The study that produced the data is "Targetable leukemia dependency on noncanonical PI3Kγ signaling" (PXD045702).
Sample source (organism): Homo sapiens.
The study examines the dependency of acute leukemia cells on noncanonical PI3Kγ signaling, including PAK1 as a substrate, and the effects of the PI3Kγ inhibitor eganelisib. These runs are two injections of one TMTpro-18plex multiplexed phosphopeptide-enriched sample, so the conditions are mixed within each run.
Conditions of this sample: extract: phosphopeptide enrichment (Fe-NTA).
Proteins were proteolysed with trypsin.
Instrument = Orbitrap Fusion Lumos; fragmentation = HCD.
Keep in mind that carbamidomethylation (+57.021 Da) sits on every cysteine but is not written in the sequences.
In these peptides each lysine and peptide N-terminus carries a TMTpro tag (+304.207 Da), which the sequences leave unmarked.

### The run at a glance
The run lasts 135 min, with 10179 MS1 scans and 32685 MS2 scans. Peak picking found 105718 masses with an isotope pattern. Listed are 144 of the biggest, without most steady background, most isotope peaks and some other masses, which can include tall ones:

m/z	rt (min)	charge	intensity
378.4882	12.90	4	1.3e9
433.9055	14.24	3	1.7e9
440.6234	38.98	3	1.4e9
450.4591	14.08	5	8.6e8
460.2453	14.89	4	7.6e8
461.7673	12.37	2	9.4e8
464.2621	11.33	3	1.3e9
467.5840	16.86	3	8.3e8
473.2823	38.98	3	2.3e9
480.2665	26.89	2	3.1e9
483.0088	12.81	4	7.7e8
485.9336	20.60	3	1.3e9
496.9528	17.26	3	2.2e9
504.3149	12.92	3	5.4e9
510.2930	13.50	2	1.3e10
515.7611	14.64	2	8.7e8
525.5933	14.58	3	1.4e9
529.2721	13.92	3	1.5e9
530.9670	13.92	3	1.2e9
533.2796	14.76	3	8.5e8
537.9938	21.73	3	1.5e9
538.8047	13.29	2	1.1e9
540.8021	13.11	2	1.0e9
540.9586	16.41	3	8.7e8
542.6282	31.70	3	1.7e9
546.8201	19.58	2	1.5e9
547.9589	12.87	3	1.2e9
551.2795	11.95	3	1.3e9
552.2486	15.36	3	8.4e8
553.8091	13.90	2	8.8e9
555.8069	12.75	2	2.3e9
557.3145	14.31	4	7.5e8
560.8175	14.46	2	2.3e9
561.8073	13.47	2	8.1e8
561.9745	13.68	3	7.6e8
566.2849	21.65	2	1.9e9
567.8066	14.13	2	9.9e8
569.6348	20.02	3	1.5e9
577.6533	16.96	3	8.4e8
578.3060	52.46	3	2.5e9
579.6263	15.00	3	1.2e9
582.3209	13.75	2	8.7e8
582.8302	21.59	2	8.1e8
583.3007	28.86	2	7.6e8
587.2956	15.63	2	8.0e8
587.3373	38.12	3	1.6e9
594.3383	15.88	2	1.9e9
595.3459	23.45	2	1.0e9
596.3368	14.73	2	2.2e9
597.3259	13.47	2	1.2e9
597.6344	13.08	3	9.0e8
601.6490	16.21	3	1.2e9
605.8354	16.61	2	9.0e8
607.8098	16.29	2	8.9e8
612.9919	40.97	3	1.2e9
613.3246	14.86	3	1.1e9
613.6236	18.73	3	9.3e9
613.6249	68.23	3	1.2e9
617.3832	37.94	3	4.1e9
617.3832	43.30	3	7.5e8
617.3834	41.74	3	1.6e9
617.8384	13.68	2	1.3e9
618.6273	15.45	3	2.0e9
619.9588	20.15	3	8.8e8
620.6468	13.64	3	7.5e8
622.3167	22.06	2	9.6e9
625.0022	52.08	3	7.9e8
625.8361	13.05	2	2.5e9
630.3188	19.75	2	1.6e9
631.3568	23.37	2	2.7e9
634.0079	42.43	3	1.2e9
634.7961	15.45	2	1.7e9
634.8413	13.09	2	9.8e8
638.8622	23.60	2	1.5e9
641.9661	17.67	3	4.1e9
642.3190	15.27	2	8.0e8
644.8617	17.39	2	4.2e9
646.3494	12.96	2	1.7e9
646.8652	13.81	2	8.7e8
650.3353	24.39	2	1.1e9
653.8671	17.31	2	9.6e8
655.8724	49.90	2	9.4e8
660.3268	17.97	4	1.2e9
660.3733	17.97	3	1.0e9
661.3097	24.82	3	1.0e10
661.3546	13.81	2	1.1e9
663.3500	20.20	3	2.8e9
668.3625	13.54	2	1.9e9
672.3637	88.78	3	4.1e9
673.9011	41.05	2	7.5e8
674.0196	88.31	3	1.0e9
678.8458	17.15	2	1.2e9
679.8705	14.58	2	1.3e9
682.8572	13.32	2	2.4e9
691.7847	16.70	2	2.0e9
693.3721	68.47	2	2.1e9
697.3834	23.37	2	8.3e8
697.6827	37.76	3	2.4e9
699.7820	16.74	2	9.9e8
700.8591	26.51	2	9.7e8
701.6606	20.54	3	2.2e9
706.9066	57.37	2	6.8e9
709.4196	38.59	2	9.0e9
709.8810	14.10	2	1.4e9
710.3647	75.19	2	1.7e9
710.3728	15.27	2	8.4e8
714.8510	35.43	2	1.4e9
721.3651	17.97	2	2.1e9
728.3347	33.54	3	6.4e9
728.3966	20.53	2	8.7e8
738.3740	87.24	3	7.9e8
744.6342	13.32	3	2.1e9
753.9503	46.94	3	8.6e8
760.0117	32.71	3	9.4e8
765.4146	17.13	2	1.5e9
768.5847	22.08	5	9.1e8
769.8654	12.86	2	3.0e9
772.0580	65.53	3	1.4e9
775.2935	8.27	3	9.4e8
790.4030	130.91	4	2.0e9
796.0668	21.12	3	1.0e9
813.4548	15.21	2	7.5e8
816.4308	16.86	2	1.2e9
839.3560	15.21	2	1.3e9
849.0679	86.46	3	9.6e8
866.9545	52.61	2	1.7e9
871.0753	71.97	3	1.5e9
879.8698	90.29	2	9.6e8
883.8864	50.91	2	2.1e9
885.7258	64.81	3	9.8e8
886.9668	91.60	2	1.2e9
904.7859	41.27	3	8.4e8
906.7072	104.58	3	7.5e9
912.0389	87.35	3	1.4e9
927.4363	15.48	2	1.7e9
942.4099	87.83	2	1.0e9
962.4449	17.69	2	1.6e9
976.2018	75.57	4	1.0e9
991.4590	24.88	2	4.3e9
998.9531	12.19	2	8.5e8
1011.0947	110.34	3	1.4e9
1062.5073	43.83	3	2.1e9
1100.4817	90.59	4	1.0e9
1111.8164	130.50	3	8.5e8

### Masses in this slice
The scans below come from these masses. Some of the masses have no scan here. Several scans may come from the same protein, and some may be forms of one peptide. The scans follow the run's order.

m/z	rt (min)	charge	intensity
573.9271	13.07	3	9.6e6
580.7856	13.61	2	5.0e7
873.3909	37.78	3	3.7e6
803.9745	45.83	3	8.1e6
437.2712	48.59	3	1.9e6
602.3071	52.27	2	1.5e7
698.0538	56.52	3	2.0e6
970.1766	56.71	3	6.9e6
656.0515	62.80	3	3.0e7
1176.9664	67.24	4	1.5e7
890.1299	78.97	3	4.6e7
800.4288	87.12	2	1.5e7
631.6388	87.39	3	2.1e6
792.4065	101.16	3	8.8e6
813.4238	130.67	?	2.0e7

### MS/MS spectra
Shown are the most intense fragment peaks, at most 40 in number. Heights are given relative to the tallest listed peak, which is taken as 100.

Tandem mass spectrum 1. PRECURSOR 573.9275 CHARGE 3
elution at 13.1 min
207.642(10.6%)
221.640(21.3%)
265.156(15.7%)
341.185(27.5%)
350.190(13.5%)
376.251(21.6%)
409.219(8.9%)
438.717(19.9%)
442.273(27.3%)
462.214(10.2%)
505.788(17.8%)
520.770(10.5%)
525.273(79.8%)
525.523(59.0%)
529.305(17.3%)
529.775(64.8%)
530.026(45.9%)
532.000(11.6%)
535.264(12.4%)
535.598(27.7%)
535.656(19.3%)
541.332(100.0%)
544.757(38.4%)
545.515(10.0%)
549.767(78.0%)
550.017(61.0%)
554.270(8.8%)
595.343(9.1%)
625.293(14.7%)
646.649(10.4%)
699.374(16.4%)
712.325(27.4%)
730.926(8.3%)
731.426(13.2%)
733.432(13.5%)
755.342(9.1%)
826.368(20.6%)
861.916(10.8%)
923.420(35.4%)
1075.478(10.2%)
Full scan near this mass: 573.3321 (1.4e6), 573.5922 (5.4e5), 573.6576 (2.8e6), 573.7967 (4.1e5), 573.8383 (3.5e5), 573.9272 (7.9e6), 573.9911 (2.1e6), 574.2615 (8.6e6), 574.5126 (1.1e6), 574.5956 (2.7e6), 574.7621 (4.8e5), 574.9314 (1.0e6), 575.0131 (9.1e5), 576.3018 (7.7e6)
Best candidate: HSST(ph)PNSSEFSR (0.70) or HSS(ph)TPNSSEFSR (0.30)
Source protein: Protein SREK1IP1 (SREK1IP1, Q8N9Q2)
Labelled peaks for the first candidate:
221.640	b1++
265.156	b2++
350.190	b4-H3PO4++
409.219	y3+
442.273	b1+
462.214	y8++
529.305	b2+
625.293	y5+
699.374	b4-H3PO4+
712.325	y6+
826.368	y7+
923.420	y8+

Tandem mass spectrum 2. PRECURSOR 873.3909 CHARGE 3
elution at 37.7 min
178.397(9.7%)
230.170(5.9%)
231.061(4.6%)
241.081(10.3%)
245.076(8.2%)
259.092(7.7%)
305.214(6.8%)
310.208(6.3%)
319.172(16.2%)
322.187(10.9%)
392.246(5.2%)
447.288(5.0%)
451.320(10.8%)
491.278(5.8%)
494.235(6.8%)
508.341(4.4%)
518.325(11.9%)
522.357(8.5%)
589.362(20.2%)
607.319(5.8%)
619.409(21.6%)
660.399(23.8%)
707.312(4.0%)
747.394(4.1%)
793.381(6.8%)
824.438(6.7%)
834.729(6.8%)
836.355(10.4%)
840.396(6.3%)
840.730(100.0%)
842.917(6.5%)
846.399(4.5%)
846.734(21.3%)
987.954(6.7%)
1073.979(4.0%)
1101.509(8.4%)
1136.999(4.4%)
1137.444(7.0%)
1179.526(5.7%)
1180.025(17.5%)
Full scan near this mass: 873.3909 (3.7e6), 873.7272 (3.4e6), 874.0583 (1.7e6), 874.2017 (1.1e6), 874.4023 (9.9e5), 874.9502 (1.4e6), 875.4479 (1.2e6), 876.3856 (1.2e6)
Best candidate: S(ph)GDEEFKGEDELCDSGR (0.90)
Source protein: A-kinase anchor protein 8 (AKAP8, O43823)
Labelled peaks:
305.214	tag ion
319.172	y3+
707.312	y6+
836.355	y7+
840.730	precursor-H3PO4+++
842.917	b10-H3PO4++
987.954	y14++
1073.979	y16++
1101.509	b14-H3PO4++
1137.444	y10+

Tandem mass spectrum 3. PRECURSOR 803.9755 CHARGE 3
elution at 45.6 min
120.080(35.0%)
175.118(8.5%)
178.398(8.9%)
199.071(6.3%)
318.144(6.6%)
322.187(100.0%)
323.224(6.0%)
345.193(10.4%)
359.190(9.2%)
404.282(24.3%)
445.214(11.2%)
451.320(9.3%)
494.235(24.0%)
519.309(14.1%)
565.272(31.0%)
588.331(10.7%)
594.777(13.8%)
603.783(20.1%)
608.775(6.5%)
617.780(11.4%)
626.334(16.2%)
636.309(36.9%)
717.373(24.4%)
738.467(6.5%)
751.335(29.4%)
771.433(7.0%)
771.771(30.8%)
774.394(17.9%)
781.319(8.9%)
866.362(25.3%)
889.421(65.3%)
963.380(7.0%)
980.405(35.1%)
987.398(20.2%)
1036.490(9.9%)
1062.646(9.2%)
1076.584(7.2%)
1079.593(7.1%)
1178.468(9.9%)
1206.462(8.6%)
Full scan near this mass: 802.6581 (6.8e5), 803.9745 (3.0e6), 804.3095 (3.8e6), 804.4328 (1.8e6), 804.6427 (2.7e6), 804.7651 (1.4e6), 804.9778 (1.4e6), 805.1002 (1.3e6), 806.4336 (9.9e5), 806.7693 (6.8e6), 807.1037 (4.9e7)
Best candidate: VDS(ph)EGDFS(ph)ENDDAAGDFR (0.99)
Source protein: A-kinase anchor protein 8 (AKAP8, O43823)
Labelled peaks:
120.080	imm F
175.118	y1+
322.187	y2+
404.282	b1+
494.235	y4+
519.309	b2+
565.272	y5+
588.331	b3-H3PO4+
636.309	y6+
717.373	b4-H3PO4+
751.335	y7+
774.394	b5-H3PO4+
866.362	y8+
889.421	b6-H3PO4+
963.380	y9-NH3+
980.405	y9+
987.398	b6+
1036.490	b7-H3PO4+
1178.468	y11-H3PO4+

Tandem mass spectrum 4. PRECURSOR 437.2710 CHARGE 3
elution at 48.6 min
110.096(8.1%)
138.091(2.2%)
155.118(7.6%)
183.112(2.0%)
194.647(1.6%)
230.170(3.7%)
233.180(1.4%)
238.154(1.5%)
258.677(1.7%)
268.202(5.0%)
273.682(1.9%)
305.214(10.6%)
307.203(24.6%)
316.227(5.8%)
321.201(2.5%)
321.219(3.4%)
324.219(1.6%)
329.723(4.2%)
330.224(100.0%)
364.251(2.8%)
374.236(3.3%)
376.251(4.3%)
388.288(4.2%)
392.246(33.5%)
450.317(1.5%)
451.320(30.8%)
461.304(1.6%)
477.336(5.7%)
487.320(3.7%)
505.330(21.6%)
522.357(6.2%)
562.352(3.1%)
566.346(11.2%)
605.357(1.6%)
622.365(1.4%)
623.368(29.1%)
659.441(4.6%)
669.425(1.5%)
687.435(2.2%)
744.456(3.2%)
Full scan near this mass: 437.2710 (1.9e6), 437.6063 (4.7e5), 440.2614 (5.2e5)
Best candidate: SGLPEAK (0.30) or SLGPEAK (0.25)
Source protein: Transcription factor E2F8 (E2F8, A0AVK6), if the peptide is right
Labelled peaks for the first candidate:
305.214	tag ion
364.251	a1+
392.246	b1+
451.320	y1+
505.330	y2-NH3+
522.357	y2+
562.352	b3+

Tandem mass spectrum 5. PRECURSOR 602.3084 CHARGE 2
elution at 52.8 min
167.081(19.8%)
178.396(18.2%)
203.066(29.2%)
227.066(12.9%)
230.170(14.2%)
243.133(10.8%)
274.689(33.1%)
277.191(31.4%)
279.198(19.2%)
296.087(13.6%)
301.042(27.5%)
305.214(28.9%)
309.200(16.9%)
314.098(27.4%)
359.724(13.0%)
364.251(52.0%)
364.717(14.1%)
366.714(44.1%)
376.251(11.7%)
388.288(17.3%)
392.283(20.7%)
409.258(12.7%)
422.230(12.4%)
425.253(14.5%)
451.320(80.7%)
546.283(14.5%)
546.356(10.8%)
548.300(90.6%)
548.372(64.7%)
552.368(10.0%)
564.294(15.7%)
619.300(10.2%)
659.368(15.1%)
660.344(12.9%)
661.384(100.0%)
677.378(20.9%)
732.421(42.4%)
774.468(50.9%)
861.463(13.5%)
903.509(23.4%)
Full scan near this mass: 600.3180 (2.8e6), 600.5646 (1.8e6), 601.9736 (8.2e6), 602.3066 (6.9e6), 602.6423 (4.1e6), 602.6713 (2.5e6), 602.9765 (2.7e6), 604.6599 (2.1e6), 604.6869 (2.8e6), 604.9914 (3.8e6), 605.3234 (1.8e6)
Best candidate: no confident match

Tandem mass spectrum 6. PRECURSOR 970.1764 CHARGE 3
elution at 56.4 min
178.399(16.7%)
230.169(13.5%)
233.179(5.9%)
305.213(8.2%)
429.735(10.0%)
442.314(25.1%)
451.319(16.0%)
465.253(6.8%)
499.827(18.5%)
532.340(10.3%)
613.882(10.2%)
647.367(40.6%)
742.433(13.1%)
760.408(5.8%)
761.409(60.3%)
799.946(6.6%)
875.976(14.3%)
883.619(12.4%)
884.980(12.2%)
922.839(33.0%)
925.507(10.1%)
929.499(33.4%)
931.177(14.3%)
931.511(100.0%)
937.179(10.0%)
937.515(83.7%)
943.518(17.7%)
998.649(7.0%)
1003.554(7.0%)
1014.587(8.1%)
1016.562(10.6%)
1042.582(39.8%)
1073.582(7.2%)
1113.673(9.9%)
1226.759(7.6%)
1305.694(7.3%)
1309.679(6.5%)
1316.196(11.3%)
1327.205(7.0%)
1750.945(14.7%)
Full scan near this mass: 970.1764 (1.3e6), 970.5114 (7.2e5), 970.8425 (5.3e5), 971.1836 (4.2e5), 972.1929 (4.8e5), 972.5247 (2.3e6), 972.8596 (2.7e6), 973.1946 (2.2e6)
Best candidate: GGIDNPAITS(ph)DQELDDKK (0.90) or GGIDNPAIT(ph)SDQELDDKK (0.10)
Source protein: Rho GTPase-activating protein 5 (ARHGAP5, Q13017)
Labelled peaks for the first candidate:
305.213	tag ion
442.314	y2++
451.319	y1+
499.827	y3++
532.340	b3+
613.882	y5++
647.367	b4+
742.433	y7++
761.409	b5+
799.946	y8++
883.619	y2+
884.980	y10-H3PO4++
929.499	b7+
937.515	precursor-H3PO4+++
998.649	y3+
1014.587	a8+
1042.582	b8+
1113.673	y4+
1226.759	y5+

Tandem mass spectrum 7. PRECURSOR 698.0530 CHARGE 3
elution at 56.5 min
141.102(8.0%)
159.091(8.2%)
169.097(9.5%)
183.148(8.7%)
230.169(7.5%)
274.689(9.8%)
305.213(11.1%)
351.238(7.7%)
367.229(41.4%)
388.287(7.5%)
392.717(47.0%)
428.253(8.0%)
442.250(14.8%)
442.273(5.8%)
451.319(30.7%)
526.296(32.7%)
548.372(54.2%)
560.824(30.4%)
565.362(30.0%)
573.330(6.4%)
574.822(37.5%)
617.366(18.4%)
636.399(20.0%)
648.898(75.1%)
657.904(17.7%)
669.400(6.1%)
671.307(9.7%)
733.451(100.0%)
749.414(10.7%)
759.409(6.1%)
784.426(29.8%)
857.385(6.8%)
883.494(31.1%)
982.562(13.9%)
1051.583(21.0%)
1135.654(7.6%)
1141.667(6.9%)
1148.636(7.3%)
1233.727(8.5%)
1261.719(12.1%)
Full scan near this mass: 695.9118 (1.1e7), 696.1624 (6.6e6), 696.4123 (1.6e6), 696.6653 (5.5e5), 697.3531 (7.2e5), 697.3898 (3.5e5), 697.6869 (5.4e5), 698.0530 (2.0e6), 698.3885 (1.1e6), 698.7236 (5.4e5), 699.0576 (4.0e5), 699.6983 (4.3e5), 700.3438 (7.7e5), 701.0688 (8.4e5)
Best candidate: HNLDVVS(ph)PIPANK (0.99)
Source protein: Rho GTPase-activating protein 5 (ARHGAP5, Q13017)
Labelled peaks:
141.102	PA-CO internal
169.097	PA internal
305.213	tag ion
367.229	y4++
392.717	b4++
442.250	b5++
442.273	b1+
451.319	y1+
526.296	b7-H3PO4++
565.362	y2+
574.822	b8-H3PO4++
636.399	y3+
669.400	b3+
733.451	y4+
784.426	b4+
883.494	b5+
982.562	b6+
1051.583	b7-H3PO4+
1148.636	b8-H3PO4+
1261.719	b9-H3PO4+

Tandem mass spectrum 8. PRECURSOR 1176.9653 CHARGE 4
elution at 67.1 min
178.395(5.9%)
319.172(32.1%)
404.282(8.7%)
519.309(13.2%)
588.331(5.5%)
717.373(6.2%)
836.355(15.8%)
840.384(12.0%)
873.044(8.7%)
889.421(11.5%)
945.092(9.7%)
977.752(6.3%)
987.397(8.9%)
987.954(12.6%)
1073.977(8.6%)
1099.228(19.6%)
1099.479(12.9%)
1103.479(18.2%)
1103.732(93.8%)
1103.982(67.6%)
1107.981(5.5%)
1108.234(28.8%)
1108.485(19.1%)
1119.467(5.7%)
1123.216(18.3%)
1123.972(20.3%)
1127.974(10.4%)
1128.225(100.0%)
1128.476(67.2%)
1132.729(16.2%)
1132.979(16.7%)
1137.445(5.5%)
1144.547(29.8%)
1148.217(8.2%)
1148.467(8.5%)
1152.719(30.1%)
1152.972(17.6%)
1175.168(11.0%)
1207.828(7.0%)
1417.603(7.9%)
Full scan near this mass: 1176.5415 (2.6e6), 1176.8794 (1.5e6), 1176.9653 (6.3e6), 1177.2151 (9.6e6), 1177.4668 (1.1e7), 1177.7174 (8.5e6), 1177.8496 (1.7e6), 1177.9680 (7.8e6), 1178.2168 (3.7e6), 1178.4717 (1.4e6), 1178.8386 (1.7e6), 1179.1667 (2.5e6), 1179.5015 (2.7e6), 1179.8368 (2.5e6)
Against scan 2, this peptide measures about 2086.68 Da heavier. The peaks in common include scan 2's y3+, y7+, y10+, y14++ and y16++.
Best candidate: VDS(ph)EGDFS(ph)ENDDAAGDFRS(ph)GDEEFKGEDELCDSGR (0.90)
Source protein: A-kinase anchor protein 8 (AKAP8, O43823)
Labelled peaks:
319.172	y3+
404.282	b1+
519.309	b2+
588.331	b3-H3PO4+
717.373	b4-H3PO4+
836.355	y7+
873.044	y19+++
889.421	b6-H3PO4+
977.752	y23+++
987.397	b6+
987.954	y14++
1073.977	y16++
1108.485	y17-H3PO4++
1137.445	y10+
1148.467	y17-H2O++

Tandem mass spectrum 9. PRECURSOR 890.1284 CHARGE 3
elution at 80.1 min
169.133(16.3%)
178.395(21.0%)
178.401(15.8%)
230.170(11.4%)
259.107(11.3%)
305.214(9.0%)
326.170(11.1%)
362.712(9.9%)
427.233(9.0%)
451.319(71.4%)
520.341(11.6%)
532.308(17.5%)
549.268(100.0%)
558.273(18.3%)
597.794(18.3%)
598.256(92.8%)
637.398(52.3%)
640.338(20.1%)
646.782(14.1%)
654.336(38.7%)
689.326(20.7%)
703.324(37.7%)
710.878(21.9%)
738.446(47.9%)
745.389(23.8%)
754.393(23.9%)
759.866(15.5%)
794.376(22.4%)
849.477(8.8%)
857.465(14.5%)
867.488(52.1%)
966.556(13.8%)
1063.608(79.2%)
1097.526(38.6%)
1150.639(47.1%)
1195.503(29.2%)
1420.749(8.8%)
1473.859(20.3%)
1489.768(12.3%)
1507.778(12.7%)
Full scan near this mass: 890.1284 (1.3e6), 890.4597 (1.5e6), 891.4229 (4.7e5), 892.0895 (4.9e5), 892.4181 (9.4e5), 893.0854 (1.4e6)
Best candidate: HRGS(ph)EEDPLLSPVETWK (0.99)
Source protein: Rho GTPase-activating protein 5 (ARHGAP5, Q13017)
Labelled peaks:
305.214	tag ion
326.170	DPL internal
362.712	b4-H3PO4++
427.233	b5-H3PO4++
451.319	y1+
532.308	y6++
549.268	b7-H3PO4++
597.794	b8-H3PO4++
598.256	b7++
637.398	y2+
646.782	b8++
654.336	b9-H3PO4++
703.324	b9++
710.878	b10-H3PO4++
738.446	y3+
754.393	b11-H3PO4++
759.866	b10++
794.376	b11-H2O++
849.477	y4-H2O+
857.465	precursor-H3PO4+++
867.488	y4+
966.556	y5+
1063.608	y6+
1097.526	b7-H3PO4+
1150.639	y7+
1195.503	b7+
1420.749	b10-H3PO4+
1473.859	y10+
1507.778	b11-H3PO4+

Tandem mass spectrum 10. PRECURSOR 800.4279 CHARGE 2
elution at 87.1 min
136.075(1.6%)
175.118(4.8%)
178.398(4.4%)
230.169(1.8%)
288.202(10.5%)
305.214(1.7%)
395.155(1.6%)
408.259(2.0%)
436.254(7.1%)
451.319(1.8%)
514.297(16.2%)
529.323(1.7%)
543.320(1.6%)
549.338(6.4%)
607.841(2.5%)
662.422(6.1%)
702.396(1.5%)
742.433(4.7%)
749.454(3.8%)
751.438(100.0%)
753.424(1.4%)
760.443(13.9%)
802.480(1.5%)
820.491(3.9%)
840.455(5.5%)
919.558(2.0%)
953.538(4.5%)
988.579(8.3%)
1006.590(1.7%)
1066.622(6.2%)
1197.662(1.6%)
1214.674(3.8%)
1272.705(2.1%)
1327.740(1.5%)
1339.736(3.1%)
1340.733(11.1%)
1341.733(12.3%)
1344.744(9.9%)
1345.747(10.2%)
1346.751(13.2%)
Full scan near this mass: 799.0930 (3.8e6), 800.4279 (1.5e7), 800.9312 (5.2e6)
Best candidate: MLISAVS(ph)PEIR (0.99)
Source protein: Transcription factor E2F8 (E2F8, A0AVK6)
Labelled peaks:
175.118	y1+
288.202	y2+
305.214	tag ion
408.259	a1+
436.254	b1+
514.297	y4+
549.338	b2+
662.422	b3+
749.454	b4+
751.438	precursor-H3PO4++
753.424	y7-H3PO4+
802.480	b5-H2O+
820.491	b5+
840.455	y8-H3PO4+
919.558	b6+
953.538	y9-H3PO4+
988.579	b7-H3PO4+
1066.622	y10-H3PO4+
1214.674	b9-H3PO4+

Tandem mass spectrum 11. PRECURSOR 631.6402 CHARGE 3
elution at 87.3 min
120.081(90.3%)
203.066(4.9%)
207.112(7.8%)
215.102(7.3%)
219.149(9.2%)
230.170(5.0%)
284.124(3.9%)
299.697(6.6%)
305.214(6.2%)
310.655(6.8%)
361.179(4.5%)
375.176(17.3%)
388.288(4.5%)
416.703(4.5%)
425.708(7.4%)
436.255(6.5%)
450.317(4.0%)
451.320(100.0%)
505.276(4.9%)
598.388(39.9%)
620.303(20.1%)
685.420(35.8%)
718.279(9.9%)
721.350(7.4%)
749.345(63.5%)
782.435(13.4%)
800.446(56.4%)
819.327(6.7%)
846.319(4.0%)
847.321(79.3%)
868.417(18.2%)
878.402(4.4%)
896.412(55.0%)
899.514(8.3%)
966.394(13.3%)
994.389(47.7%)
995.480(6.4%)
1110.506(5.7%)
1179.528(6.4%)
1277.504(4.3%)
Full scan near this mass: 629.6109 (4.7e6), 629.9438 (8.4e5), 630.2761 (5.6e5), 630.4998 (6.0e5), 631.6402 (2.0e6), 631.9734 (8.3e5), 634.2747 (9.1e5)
Best candidate: MS(ph)DEFVDSFK (0.99)
Source protein: Bcl2-associated agonist of cell death (BAD, Q92934)
Labelled peaks:
120.081	imm F
203.066	DS internal
215.102	VD internal
299.697	y2++
305.214	tag ion
436.255	b1+
451.320	y1+
505.276	b2-H3PO4+
598.388	y2+
620.303	b3-H3PO4+
685.420	y3+
718.279	b3+
749.345	b4-H3PO4+
782.435	y4-H2O+
800.446	y4+
819.327	a4+
847.321	b4+
896.412	b5-H3PO4+
899.514	y5+
966.394	a5+
994.389	b5+
995.480	b6-H3PO4+
1110.506	b7-H3PO4+
1277.504	b8-H2O+

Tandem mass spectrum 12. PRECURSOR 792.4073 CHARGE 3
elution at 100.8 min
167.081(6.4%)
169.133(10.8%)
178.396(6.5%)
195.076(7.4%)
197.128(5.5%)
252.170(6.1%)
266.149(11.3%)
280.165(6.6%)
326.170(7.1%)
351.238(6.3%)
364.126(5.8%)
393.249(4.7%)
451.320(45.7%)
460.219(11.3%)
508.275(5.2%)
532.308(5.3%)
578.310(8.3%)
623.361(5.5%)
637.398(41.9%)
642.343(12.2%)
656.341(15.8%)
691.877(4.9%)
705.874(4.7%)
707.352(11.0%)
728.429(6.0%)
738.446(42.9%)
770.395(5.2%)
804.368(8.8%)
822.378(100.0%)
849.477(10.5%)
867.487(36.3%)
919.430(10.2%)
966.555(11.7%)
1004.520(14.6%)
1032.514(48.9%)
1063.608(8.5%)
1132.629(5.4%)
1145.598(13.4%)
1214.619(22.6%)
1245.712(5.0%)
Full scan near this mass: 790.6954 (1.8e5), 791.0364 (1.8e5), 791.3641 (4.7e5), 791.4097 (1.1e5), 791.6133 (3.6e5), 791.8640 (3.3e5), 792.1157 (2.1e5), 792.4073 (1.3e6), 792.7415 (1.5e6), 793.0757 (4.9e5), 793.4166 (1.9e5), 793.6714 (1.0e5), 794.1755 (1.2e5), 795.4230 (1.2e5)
Against scan 9, this peptide measures about 293.16 Da lighter. The peaks in common include scan 9's y1+, y2+, y3+, y4+, y5+, y6+ and y6++.
Best candidate: GSEEDPLLS(ph)PVETWK (0.99)
Source protein: Rho GTPase-activating protein 5 (ARHGAP5, Q13017)
Labelled peaks:
169.133	PV-CO internal
197.128	PV internal
326.170	DPL internal
364.126	S(ph)PV internal
451.320	y1+
532.308	y6++
578.310	b3+
623.361	y8-H3PO4++
637.398	y2+
707.352	b4+
728.429	y10-H3PO4++
738.446	y3+
804.368	b5-H2O+
822.378	b5+
849.477	y4-H2O+
867.487	y4+
919.430	b6+
966.555	y5+
1004.520	a7+
1032.514	b7+
1063.608	y6+
1132.629	y7-H3PO4+
1145.598	b8+
1214.619	b9-H3PO4+
1245.712	y8-H3PO4+

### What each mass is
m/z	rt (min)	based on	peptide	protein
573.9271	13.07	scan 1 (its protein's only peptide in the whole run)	HSST(ph)PNSSEFSR (site uncertain)	SREK1IP1 (rests on one peptide)
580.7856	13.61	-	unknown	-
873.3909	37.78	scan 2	S(ph)GDEEFKGEDELCDSGR	AKAP8
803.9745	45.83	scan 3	VDS(ph)EGDFS(ph)ENDDAAGDFR	AKAP8
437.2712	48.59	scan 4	SGLPEAK (only a guess)	E2F8, if the peptide is right
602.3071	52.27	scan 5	unknown	-
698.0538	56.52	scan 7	HNLDVVS(ph)PIPANK	ARHGAP5
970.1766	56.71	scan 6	GGIDNPAITS(ph)DQELDDKK (site uncertain)	ARHGAP5
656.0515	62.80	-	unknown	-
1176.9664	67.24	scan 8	VDS(ph)EGDFS(ph)ENDDAAGDFRS(ph)GDEEFKGEDELCDSGR	AKAP8
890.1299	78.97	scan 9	HRGS(ph)EEDPLLSPVETWK	ARHGAP5
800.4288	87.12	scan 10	MLISAVS(ph)PEIR	E2F8
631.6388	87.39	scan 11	MS(ph)DEFVDSFK	BAD
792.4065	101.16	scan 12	GSEEDPLLS(ph)PVETWK	ARHGAP5
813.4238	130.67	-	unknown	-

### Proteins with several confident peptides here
- Scans 2, 3 and 8: 3 peptides of A-kinase anchor protein 8 (AKAP8, O43823). These scans cover residues 321-355 of its 692 residues.
- Scans 6, 7, 9 and 12: 4 peptides of Rho GTPase-activating protein 5 (ARHGAP5, Q13017). These scans cover residues 759-771 and 1192-1226 of its 1502 residues.